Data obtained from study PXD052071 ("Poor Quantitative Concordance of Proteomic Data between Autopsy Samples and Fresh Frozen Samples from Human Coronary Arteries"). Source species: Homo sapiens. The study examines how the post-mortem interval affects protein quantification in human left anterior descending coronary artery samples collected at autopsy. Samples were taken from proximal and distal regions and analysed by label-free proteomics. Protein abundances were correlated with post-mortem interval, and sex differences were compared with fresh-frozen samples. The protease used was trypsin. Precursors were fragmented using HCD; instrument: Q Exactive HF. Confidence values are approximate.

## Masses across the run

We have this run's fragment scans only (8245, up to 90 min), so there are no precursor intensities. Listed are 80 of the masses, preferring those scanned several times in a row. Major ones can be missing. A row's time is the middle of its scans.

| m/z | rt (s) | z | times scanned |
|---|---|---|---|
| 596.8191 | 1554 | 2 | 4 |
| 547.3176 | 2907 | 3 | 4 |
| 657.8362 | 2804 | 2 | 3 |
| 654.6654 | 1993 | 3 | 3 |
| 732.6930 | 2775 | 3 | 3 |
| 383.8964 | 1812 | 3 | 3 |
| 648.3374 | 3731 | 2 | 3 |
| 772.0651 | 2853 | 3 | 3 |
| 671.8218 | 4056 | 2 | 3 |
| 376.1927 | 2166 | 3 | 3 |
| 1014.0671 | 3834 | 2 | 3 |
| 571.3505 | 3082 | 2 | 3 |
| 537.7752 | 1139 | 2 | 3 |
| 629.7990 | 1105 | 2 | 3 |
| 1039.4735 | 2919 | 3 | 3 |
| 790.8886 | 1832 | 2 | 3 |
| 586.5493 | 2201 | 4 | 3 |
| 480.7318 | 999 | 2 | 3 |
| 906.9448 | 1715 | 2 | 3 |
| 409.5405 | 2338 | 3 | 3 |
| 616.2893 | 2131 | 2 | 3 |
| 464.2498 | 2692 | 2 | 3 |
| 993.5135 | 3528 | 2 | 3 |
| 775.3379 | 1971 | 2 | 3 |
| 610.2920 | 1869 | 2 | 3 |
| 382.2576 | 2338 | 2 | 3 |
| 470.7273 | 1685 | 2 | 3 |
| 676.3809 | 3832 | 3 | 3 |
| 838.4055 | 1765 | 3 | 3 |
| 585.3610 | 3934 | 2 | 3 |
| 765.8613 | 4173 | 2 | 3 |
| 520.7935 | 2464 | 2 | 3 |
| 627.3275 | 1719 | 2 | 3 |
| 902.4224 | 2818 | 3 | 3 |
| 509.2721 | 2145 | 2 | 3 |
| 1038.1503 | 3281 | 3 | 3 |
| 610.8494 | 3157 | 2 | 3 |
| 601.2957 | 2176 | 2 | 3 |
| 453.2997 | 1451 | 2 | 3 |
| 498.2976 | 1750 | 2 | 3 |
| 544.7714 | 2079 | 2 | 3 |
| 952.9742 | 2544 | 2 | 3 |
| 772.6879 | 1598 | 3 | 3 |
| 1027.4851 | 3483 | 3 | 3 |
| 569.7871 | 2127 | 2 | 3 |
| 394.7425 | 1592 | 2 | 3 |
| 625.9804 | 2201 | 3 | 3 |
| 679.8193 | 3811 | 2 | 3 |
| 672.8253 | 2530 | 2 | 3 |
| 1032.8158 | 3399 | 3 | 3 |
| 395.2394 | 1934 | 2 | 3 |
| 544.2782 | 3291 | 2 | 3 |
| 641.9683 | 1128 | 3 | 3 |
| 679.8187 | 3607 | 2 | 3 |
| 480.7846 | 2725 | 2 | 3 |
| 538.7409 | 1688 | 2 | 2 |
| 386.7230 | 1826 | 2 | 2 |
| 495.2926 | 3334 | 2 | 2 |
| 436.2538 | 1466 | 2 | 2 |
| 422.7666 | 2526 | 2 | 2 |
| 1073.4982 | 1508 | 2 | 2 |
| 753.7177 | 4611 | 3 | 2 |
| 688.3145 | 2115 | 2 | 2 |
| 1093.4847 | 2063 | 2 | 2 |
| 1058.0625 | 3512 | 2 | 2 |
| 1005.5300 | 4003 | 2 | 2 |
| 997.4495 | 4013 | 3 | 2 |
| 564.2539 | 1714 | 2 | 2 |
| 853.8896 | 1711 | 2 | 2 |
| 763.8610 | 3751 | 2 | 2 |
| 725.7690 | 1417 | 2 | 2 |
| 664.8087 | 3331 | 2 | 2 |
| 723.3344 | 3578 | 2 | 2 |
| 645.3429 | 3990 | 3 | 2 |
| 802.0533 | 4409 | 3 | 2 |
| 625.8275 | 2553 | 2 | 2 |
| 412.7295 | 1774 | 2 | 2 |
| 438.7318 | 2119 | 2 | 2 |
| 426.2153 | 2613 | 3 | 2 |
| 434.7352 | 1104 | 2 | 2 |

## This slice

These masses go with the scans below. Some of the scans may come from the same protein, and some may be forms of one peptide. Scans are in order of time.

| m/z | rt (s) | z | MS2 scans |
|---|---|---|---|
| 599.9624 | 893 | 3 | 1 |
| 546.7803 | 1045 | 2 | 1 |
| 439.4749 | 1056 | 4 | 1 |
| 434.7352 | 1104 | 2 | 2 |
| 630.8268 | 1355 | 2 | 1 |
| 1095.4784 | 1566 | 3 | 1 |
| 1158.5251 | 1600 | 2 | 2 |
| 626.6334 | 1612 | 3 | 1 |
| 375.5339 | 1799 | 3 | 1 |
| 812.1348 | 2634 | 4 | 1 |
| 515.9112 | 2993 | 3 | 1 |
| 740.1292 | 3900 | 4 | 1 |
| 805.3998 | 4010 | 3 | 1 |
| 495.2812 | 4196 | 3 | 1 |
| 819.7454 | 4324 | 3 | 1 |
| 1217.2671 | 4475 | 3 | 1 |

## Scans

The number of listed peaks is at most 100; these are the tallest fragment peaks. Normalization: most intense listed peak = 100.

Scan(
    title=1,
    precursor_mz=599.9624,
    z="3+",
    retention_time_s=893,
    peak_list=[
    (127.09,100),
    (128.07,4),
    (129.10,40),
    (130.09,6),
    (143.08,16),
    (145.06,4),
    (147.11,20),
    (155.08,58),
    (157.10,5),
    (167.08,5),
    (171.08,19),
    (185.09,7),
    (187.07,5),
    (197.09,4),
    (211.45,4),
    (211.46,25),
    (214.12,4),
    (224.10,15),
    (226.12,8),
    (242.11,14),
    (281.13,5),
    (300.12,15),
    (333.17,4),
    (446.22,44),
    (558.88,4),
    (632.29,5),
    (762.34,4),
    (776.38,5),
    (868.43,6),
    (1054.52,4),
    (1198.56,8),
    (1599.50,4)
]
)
Peak annotations: 127.09 = a_2, 155.08 = b_2, 446.22 = y_4, 129.10 = y_1-H2O, 147.11 = y_1, 171.08 = int. GP[+15.9949], 143.08 = int. GP[+15.9949]-CO, 300.12 = int. GEP[+15.9949], 224.10 = b_3-H2O, 242.11 = b_3, 185.09 = int. PS, 130.09 = y_1-NH3, 157.10 = int. PS-CO, 281.13 = b_4-H2O, 167.08 = int. PS-H2O, 632.29 = y_6, 187.07 = int. GE, 145.06 = int. SG, 214.12 = a_3, 333.17 = y_3
Top hit: GPSGP[+15.9949]QGIRGDKGEP[+15.9949]GEK - very weak, 30%; or another sequence or form - moderate, 70%

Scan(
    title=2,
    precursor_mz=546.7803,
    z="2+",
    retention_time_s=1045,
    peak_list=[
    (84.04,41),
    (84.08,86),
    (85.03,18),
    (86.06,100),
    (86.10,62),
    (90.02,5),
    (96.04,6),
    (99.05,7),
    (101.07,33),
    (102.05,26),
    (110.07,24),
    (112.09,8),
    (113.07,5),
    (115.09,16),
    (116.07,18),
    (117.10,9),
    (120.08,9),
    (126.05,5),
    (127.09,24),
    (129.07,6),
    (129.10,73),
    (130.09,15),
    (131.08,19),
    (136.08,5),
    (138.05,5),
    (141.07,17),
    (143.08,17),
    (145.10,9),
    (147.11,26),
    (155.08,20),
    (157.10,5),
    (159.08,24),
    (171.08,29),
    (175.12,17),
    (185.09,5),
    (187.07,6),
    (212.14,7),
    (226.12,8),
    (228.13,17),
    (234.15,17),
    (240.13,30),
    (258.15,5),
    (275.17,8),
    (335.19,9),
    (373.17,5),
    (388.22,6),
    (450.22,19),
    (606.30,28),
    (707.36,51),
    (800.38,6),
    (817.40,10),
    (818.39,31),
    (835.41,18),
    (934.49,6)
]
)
Peak annotations: 84.08 = K-NH3 immonium, 129.10 = y_1-H2O, 707.36 = y_7, 84.04 = Q-NH3 immonium, 101.07 = Q immonium, 818.39 = y_8-NH3, 240.13 = b_3-H2O, 606.30 = y_6, 147.11 = y_1, 159.08 = b_2, 450.22 = y_4, 131.08 = a_2, 835.41 = y_8, 141.07 = b_2-H2O, 234.15 = y_2, 130.09 = y_1-NH3, 817.40 = y_8-H2O, 335.19 = y_3, 934.49 = y_9, 258.15 = b_3, 373.17 = int. TGVD
Top hit: GTVQTGVDTSK - very strong, 99%

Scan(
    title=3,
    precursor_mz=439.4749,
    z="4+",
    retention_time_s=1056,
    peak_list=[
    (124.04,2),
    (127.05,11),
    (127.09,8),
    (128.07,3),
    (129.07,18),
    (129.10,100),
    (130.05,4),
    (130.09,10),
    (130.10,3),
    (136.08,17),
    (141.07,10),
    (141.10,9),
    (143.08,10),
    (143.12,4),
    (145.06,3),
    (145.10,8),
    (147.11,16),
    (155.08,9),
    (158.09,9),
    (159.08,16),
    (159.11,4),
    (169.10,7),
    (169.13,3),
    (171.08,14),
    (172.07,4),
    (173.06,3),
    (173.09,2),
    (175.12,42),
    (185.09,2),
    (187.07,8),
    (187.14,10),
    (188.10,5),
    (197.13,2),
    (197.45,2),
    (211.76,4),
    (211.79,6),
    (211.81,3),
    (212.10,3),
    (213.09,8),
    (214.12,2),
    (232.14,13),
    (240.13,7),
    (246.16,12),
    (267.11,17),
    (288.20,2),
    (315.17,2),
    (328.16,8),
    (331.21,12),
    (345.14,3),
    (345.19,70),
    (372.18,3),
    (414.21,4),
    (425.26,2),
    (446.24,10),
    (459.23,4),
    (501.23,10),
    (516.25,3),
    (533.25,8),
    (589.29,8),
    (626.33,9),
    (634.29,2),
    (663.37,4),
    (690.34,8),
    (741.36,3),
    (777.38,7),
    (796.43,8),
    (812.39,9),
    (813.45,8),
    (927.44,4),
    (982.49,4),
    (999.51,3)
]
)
Peak annotations: 345.19 = y_3, 175.12 = y_1, 159.08 = a_2, 232.14 = y_2, 501.23 = b_5, 626.33 = int. P[+15.9949]GLRGE, 158.09 = y_1-NH3, 187.07 = b_2, 328.16 = y_3-NH3, 459.23 = y_4, 516.25 = y_5, 372.18 = b_4, 741.36 = y_7-NH3, 315.17 = b_3
Top hit: GEKGEP[+15.9949]GLRGEIGNP[+15.9949]GR - moderate, 70%; or another sequence or form - very weak, 30%

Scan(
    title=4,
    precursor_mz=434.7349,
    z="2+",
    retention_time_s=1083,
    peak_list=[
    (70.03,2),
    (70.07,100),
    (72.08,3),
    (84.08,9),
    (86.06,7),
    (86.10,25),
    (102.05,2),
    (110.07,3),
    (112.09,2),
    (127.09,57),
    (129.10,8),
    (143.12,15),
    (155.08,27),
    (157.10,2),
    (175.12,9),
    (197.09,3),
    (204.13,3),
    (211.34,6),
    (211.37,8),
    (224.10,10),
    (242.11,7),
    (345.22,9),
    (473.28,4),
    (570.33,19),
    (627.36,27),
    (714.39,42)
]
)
Peak annotations: 70.07 = P immonium, 127.09 = a_2, 714.39 = y_7, 155.08 = b_2, 627.36 = y_6, 86.10 = L/I immonium, 570.33 = y_5, 224.10 = b_3-H2O, 175.12 = y_1, 345.22 = y_3, 242.11 = b_3, 473.28 = y_4, 112.09 = R-NH3 immonium
Top hit: GPSGPQGIR - very strong, 99%

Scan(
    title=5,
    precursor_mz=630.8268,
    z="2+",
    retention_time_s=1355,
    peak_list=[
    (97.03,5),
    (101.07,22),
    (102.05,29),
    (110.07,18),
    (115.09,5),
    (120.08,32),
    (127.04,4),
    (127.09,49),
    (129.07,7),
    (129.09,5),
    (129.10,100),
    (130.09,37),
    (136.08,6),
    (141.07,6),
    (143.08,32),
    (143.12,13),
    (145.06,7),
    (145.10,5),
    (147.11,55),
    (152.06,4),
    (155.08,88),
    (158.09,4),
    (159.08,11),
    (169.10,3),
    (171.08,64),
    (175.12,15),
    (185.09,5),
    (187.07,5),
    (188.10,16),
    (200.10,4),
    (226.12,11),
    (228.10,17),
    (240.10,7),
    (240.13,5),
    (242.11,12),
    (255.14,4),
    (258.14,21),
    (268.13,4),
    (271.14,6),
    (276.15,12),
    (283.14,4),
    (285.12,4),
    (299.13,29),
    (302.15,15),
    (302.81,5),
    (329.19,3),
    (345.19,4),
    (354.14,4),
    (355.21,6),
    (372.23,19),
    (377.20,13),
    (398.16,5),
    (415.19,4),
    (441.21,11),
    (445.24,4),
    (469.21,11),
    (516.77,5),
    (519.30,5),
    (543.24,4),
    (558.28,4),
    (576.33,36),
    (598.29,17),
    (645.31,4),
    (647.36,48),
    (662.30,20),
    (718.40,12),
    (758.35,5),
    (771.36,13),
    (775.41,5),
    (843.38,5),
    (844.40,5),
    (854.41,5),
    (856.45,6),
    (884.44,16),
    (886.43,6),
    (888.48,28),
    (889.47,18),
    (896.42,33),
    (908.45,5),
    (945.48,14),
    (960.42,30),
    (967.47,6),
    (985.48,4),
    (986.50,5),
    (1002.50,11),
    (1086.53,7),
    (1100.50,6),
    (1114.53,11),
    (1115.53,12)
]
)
Peak annotations: 129.10 = y_1-H2O, 147.11 = y_1, 130.09 = y_1-NH3, 102.05 = E immonium, 258.14 = b_3, 889.47 = y_8, 884.44 = b_9, 377.20 = y_3, 276.15 = y_2, 1115.53 = b_11 13C, 1114.53 = b_11, 469.21 = b_5-NH3, 145.06 = b_2, 856.45 = a_9, 967.47 = b_10-H2O, 240.13 = b_3-H2O, 775.41 = y_7, 645.31 = y_6-NH3, 985.48 = b_10, 445.24 = y_8^2
Top hit: GSLNNIVEGTEK - moderate, 80%; or LDEREAGITEK - very weak, 10%

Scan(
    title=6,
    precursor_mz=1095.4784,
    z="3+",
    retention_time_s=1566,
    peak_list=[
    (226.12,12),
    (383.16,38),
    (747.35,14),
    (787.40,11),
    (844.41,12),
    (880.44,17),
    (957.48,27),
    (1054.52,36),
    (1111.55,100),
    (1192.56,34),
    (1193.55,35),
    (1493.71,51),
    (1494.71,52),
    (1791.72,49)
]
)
Peak annotations: 1111.55 = y_12, 1494.71 = y_16 13C, 1493.71 = y_16, 1791.72 = b_20, 383.16 = int. P[+15.9949]GPD, 1054.52 = y_11, 957.48 = y_10, 747.35 = y_16^2, 226.12 = b_3, 844.41 = y_9, 787.40 = y_8
Top hit: GPAGPP[+15.9949]GGP[+15.9949]GDKGDP[+15.9949]GEDGQP[+15.9949]GPDGPP[+15.9949]GPAGTTGQR - very weak, 30%; or another sequence or form - moderate, 70%

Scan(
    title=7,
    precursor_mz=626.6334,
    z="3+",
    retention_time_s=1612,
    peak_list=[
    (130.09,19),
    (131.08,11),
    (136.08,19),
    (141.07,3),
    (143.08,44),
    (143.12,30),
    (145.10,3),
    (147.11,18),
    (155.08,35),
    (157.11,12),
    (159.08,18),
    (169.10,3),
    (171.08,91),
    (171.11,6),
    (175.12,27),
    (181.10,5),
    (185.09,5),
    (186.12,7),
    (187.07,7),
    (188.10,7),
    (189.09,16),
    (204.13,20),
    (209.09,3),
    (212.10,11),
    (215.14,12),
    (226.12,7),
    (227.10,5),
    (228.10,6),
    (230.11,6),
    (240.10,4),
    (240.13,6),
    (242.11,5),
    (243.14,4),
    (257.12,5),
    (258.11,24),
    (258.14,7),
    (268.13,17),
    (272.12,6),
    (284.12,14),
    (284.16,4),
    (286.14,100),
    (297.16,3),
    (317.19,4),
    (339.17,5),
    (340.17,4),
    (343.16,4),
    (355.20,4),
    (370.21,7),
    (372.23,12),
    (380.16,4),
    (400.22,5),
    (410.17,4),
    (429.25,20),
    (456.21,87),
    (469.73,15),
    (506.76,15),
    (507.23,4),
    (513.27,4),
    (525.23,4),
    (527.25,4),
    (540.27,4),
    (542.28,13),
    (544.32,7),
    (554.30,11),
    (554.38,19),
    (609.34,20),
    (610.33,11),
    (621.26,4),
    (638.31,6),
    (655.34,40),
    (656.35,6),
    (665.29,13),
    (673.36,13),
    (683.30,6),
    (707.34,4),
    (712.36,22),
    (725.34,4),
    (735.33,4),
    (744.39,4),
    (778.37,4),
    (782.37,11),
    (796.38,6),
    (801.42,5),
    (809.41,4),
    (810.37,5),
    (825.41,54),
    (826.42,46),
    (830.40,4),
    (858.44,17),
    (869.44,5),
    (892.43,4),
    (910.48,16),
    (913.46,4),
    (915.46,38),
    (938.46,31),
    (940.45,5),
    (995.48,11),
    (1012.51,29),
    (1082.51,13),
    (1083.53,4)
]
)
Peak annotations: 825.41 = y_9, 655.34 = y_7, 938.46 = y_10, 258.11 = int. SGP[+15.9949], 712.36 = y_8, 429.25 = y_5, 204.13 = y_2, 130.09 = y_1-NH3, 147.11 = y_1, 159.08 = b_2, 268.13 = int. P[+15.9949]GP, 469.73 = y_10^2, 284.12 = int. GP[+15.9949]P[+15.9949], 542.28 = y_6, 665.29 = b_8-H2O, 1082.51 = y_12, 372.23 = y_4, 995.48 = y_11, 131.08 = a_2, 258.14 = y_3-NH3, 226.12 = int. GPA, 186.12 = y_2-H2O, 796.38 = b_9, 272.12 = b_3, 638.31 = y_7-NH3, 683.30 = b_8, 940.45 = b_11, 242.11 = int. GPS, 525.23 = int. P[+15.9949]P[+15.9949]GPSG, 778.37 = b_9-H2O, 355.20 = y_4-NH3, 240.10 = int. SGP[+15.9949]-H2O, 141.07 = b_2-H2O
Top hit: TGP[+15.9949]P[+15.9949]GPSGISGP[+15.9949]P[+15.9949]GP[+15.9949]P[+15.9949]GPAGK - weak, 60%; or TGPP[+15.9949]GP[+15.9949]SGISGP[+15.9949]P[+15.9949]GP[+15.9949]P[+15.9949]GPAGK - very weak, 10%; or another sequence or form - very weak, 30%

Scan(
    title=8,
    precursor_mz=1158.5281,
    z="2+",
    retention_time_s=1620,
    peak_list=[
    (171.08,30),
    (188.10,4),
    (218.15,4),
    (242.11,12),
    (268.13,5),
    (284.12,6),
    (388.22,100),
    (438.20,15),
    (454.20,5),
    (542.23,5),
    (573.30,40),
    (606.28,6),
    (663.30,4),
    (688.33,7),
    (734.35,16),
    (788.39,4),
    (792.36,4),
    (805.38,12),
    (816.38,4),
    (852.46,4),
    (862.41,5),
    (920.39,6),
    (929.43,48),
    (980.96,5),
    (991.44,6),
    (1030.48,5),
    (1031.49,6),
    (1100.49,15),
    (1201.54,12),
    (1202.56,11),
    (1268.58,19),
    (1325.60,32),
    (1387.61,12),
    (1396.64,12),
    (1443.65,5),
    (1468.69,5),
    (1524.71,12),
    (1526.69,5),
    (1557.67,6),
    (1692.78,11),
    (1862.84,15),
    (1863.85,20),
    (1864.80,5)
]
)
Peak annotations: -
Top hit: unassigned

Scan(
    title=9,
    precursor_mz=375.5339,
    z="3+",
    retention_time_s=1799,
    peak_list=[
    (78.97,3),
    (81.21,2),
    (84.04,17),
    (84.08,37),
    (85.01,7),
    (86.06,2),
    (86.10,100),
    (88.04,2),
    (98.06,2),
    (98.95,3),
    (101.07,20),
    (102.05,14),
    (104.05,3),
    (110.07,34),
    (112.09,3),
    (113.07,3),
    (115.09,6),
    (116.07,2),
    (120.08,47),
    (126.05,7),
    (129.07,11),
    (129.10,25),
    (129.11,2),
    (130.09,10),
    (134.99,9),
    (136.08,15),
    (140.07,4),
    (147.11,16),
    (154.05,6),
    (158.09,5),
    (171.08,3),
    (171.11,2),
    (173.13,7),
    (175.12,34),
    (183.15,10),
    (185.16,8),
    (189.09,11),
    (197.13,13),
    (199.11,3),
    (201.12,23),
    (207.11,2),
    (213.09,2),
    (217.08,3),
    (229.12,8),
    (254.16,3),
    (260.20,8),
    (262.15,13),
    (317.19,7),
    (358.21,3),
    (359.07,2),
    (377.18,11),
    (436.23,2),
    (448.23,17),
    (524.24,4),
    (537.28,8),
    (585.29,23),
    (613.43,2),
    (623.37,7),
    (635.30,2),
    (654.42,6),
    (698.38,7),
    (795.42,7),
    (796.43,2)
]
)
Peak annotations: 86.10 = L/I immonium, 175.12 = y_1, 110.07 = H immonium, 201.12 = a_2, 585.29 = y_5, 448.23 = y_4, 84.04 = E-H2O immonium, 102.05 = E immonium, 229.12 = b_2, 317.19 = y_3, 795.42 = y_7, 698.38 = y_6, 158.09 = y_1-NH3, 112.09 = R-NH3 immonium, 104.05 = M immonium, 129.11 = R immonium
Top hit: VETPLHMAAR - very strong, 99%

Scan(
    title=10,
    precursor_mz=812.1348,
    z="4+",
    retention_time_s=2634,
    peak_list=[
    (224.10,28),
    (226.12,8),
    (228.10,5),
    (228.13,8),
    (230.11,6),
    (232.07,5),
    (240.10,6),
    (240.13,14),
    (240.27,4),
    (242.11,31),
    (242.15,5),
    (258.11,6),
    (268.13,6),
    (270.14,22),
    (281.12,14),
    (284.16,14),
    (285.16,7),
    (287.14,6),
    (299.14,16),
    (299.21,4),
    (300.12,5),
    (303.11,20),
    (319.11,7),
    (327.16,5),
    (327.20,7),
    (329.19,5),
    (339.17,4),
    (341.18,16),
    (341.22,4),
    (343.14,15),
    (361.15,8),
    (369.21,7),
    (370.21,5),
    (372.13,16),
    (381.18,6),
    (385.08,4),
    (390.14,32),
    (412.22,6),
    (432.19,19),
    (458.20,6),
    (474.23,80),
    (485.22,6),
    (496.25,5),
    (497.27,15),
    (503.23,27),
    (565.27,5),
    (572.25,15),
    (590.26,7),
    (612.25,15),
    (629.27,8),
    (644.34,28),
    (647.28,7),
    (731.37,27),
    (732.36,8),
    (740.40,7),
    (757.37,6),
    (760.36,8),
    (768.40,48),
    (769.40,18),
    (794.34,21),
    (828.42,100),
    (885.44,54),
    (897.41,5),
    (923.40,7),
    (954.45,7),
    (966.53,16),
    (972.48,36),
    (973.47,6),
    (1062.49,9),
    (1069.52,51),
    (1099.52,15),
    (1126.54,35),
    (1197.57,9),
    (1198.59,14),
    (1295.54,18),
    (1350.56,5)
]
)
Peak annotations: 828.42 = y_8, 474.23 = y_4, 885.44 = y_9, 1069.52 = y_11, 972.48 = y_10, 1126.54 = y_12, 242.11 = b_3, 224.10 = b_3-H2O, 644.34 = y_6, 731.37 = y_7, 270.14 = int. P[+15.9949]GV, 1295.54 = b_14, 341.18 = int. GLP[+15.9949]G, 299.14 = b_4, 497.27 = int. P[+15.9949]GVVGA, 284.16 = int. GLP[+15.9949], 281.12 = b_4-H2O, 1197.57 = y_13, 228.13 = int. VGA, 226.12 = int. AGP, 954.45 = y_10-H2O, 369.21 = int. P[+15.9949]GVV, 327.20 = int. VVGA, 285.16 = y_5-H2O^2, 230.11 = int. GTA, 258.11 = int. SGP[+15.9949], 240.10 = int. SGP[+15.9949]-H2O, 287.14 = y_2-NH3, 300.12 = int. GEP[+15.9949], 327.16 = int. TAGP, 339.17 = int. PSGP
Top hit: GPSGP[+15.9949]P[+15.9949]GP[+15.9949]DGNKGEP[+15.9949]GVVGAVGTAGPSGPSGLP[+15.9949]GER - very weak, 30%; or another sequence or form - moderate, 70%

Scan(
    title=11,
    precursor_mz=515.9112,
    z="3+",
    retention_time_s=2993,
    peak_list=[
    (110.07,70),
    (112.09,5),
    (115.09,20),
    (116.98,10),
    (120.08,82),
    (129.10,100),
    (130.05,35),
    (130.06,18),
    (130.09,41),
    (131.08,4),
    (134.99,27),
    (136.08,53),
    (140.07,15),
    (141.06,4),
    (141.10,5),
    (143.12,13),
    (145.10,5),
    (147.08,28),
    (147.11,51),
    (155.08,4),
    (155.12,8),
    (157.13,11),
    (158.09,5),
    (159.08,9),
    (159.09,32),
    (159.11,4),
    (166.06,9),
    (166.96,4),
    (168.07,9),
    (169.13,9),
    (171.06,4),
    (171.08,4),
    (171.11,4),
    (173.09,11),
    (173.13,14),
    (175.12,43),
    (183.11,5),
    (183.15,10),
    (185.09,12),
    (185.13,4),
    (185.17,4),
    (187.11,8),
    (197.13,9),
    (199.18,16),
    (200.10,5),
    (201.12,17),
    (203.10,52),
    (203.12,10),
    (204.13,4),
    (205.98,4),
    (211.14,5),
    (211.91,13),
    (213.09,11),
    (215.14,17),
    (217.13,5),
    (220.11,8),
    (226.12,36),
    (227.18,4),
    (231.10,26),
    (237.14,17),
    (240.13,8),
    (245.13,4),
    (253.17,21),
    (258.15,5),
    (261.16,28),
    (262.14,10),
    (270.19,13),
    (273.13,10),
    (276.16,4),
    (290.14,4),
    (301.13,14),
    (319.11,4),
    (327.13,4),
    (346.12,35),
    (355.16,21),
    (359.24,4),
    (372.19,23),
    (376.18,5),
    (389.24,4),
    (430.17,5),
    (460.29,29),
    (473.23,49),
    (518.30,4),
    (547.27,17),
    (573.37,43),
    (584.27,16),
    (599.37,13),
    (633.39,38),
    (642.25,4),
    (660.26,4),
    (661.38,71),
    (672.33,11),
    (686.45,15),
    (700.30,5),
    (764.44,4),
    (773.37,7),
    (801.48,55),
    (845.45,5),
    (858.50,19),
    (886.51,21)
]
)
Peak annotations: 129.10 = y_1-H2O, 147.11 = y_1, 473.23 = y_5, 130.09 = y_1-NH3, 159.09 = W immonium, 261.16 = y_3, 584.27 = y_6-NH3, 301.13 = b_2, 672.33 = y_7, 273.13 = a_2, 187.11 = y_2-NH3, 773.37 = y_8, 430.17 = b_3, 376.18 = y_4, 131.08 = y_3^2, 642.25 = b_5-H2O, 660.26 = b_5, 204.13 = y_2
Top hit: NWETEITAQPDGGK - very strong, 99%

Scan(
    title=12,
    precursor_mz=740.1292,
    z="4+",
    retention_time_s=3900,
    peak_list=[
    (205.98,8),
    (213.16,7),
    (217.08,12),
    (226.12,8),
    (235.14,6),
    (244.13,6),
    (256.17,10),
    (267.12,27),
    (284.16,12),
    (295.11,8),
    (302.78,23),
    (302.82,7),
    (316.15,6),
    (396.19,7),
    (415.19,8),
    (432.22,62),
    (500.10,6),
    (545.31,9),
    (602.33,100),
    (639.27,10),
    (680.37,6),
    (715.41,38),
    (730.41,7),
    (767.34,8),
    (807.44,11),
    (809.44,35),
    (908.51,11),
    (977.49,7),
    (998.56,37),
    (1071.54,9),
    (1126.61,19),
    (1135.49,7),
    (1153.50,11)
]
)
Peak annotations: 602.33 = y_6, 432.22 = y_4, 715.41 = y_7, 998.56 = y_10, 809.44 = y_17-NH3^2, 1126.61 = y_12, 284.16 = int. P[+15.9949]GI, 1153.50 = b_14, 639.27 = b_8-H2O, 545.31 = y_5, 226.12 = int. PQ, 415.19 = y_4-NH3, 767.34 = b_10-H2O, 1135.49 = b_14-H2O, 396.19 = int. P[+15.9949]GPQ
Top hit: GPSGEAGTAGPP[+15.9949]GTP[+15.9949]GPQGLLGAP[+15.9949]GILGLP[+15.9949]GSR - very weak, 35%; or another sequence or form - moderate, 65%

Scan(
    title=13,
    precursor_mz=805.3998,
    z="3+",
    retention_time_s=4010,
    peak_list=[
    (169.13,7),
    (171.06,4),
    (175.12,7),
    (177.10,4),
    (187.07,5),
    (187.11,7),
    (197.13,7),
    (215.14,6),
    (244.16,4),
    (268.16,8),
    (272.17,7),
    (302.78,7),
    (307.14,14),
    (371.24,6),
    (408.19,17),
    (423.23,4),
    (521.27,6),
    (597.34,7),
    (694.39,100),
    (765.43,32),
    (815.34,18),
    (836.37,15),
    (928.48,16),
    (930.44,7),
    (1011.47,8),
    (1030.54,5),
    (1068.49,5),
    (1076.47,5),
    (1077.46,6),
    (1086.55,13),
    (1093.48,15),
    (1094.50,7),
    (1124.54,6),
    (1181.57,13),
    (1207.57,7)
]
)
Peak annotations: 694.39 = y_6, 765.43 = y_7, 815.34 = b_7, 928.48 = y_8, 1086.55 = y_10, 1181.57 = b_11, 1011.47 = b_9, 272.17 = y_2, 197.13 = int. PV, 175.12 = y_1, 169.13 = int. PV-CO, 597.34 = y_5, 371.24 = y_3, 1124.54 = b_10
Top hit: LNDGHFMPVLGFGTYAPPEVPR - very strong, 99%

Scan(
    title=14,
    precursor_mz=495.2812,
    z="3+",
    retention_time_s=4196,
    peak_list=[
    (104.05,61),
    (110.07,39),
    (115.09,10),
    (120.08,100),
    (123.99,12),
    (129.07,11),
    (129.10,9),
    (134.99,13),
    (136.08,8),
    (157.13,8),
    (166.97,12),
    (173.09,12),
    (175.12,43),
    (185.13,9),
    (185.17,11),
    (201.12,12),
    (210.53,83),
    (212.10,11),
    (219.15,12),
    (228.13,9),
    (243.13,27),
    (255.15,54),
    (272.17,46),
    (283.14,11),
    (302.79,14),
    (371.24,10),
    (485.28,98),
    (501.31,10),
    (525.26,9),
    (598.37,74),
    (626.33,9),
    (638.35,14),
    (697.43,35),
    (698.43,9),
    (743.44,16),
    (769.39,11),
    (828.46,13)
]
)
Peak annotations: 485.28 = y_4, 598.37 = y_5, 104.05 = M immonium, 255.15 = y_2-NH3, 272.17 = y_2, 175.12 = y_1, 697.43 = y_6, 243.13 = int. LE, 638.35 = b_7-H2O, 173.09 = int. AT, 283.14 = b_4-H2O, 769.39 = b_8-H2O, 129.07 = b_2, 212.10 = b_3-H2O, 371.24 = y_3, 228.13 = int. LN, 185.13 = int. AL, 525.26 = b_6-H2O, 157.13 = int. AL-CO
Top hit: GATALELMVLNVPR - very strong, 99%

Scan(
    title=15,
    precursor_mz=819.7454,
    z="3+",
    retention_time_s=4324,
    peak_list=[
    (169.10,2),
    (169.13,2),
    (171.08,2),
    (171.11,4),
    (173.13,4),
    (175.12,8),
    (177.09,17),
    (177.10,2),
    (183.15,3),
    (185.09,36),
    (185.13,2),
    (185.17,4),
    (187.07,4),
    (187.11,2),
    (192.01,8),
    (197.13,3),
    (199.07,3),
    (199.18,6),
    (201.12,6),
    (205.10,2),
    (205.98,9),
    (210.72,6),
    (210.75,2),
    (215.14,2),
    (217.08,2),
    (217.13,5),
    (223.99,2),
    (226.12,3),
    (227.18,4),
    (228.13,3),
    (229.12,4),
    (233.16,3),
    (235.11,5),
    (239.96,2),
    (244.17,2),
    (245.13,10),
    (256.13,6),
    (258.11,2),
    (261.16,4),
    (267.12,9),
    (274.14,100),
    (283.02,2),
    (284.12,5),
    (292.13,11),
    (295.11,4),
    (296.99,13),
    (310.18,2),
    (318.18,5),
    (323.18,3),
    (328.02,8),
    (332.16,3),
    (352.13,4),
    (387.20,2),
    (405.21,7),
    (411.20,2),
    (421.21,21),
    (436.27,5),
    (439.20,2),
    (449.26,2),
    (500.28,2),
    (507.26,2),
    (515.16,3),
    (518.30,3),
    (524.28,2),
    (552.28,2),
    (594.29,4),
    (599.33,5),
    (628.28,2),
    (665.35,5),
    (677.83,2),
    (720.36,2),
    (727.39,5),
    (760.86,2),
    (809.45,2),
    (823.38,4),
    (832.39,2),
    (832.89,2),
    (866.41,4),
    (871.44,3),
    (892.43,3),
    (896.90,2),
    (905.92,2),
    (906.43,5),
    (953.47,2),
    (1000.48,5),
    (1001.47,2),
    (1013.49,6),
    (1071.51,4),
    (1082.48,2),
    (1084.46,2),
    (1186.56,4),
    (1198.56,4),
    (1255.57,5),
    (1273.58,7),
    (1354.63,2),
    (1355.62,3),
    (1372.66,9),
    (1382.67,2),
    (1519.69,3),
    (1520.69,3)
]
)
Peak annotations: 274.14 = y_3, 185.09 = int. PS, 421.21 = y_4, 177.09 = y_2, 292.13 = int. YQ, 245.13 = int. FP, 1372.66 = b_13, 405.21 = int. IYQ, 1273.58 = b_12, 256.13 = y_3-H2O, 199.18 = int. LI-CO, 217.13 = int. FP-CO, 727.39 = b_6, 599.33 = b_5, 235.11 = int. FS, 1255.57 = b_12-H2O, 318.18 = int. GFL, 1000.48 = b_9, 436.27 = b_4, 823.38 = b_16-H2O^2, 1186.56 = b_11, 227.18 = int. LI, 1071.51 = b_10, 261.16 = int. FL, 187.07 = int. AD, 1355.62 = b_13-NH3, 199.07 = int. SE-H2O, 332.16 = int. FPS, 871.44 = b_8, 233.16 = int. FL-CO, 323.18 = b_3, 177.10 = int. GF-CO, 205.10 = int. GF, 1354.63 = b_13-H2O, 905.92 = b_17^2, 169.10 = b_2-NH3, 628.28 = b_12-H2O^2, 953.47 = b_18-H2O^2, 832.89 = b_16^2 13C, 187.11 = int. SV, 677.83 = b_13-H2O^2, 217.08 = int. SE, 832.39 = b_16^2, 896.90 = b_17-H2O^2
Top hit: KGHIYQGSEADSVFSGFLIFPSA - strong, 90%

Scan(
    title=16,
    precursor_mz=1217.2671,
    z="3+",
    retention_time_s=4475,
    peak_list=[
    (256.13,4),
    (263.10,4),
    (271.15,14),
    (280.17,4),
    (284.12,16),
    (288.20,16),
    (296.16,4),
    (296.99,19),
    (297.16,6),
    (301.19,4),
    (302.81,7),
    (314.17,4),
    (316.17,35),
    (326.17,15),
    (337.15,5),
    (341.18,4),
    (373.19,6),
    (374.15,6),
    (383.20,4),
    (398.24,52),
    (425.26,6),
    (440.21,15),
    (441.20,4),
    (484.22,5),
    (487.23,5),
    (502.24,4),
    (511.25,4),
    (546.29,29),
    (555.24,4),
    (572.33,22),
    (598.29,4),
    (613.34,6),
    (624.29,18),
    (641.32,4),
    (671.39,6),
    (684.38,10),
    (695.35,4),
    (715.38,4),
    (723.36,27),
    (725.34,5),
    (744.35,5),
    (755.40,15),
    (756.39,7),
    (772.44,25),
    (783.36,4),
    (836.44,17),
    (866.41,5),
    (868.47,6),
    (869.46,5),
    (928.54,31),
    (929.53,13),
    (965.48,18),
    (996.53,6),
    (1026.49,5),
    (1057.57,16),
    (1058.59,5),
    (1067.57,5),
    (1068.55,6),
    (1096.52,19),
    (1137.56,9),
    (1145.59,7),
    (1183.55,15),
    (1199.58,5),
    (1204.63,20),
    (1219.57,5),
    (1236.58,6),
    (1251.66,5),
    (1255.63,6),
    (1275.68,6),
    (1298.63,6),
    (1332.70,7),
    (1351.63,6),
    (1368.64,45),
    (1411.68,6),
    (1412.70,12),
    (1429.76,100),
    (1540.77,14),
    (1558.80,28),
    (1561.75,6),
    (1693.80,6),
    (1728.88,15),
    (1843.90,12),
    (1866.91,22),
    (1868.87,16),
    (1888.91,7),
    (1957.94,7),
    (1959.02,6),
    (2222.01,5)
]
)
Peak annotations: 1429.76 = y_13, 1368.64 = b_13, 928.54 = y_8, 1558.80 = y_14, 723.36 = b_7, 772.44 = y_6, 572.33 = y_4, 1204.63 = y_10, 1096.52 = b_10, 965.48 = b_9, 624.29 = b_6, 836.44 = b_8, 1057.57 = y_9, 288.20 = y_2, 284.12 = int. EPG, 440.21 = int. NPLD, 1183.55 = b_11, 1728.88 = y_16, 326.17 = int. PLD, 1540.77 = y_14-H2O, 1412.70 = y_13-NH3, 1332.70 = y_12, 425.26 = y_3, 1236.58 = b_12-H2O, 671.39 = y_5, 1351.63 = b_13-NH3, 1275.68 = y_11, 1561.75 = b_15-NH3, 374.15 = b_4, 1693.80 = b_16, 487.23 = b_5, 715.38 = y_13^2
Top hit: GMNALHVLEMSANPLDNNGIEPGAFEGVTVFHIR - very strong, 99%

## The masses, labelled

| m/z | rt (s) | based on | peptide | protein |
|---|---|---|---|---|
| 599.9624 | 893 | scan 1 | GPSGP[+15.9949]QGIRGDKGEP[+15.9949]GEK (only a guess) | COL1A2, if the peptide is right |
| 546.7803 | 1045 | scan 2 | GTVQTGVDTSK | PLIN4 |
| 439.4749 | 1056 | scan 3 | GEKGEP[+15.9949]GLRGEIGNP[+15.9949]GR (uncertain) | COL1A2, if the peptide is right |
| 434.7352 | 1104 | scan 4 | GPSGPQGIR | COL1A2 |
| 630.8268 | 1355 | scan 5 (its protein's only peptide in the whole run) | GSLNNIVEGTEK (uncertain) | PCDH15, if the peptide is right (rests on one peptide) |
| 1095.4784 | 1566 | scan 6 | GPAGPP[+15.9949]GGP[+15.9949]GDKGDP[+15.9949]GEDGQP[+15.9949]GPDGPP[+15.9949]GPAGTTGQR (only a guess) | COL5A2, if the peptide is right |
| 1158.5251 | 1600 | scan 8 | unknown | - |
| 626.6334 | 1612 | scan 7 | TGP[+15.9949]P[+15.9949]GPSGISGP[+15.9949]P[+15.9949]GP[+15.9949]P[+15.9949]GPAGK (uncertain) | COL1A2, if the peptide is right |
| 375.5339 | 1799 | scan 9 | VETPLHMAAR | ANK1 |
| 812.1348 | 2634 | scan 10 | GPSGP[+15.9949]P[+15.9949]GP[+15.9949]DGNKGEP[+15.9949]GVVGAVGTAGPSGPSGLP[+15.9949]GER (only a guess) | COL1A2, if the peptide is right |
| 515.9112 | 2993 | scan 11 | NWETEITAQPDGGK | CLEC3B |
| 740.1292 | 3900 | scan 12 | GPSGEAGTAGPP[+15.9949]GTP[+15.9949]GPQGLLGAP[+15.9949]GILGLP[+15.9949]GSR (only a guess) | COL1A2, if the peptide is right |
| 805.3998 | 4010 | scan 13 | LNDGHFMPVLGFGTYAPPEVPR | AKR1C3 (or a close relative) |
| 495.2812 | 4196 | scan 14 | GATALELMVLNVPR | F7 |
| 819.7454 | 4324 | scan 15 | KGHIYQGSEADSVFSGFLIFPSA | C1QA |
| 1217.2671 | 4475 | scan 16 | GMNALHVLEMSANPLDNNGIEPGAFEGVTVFHIR | ASPN |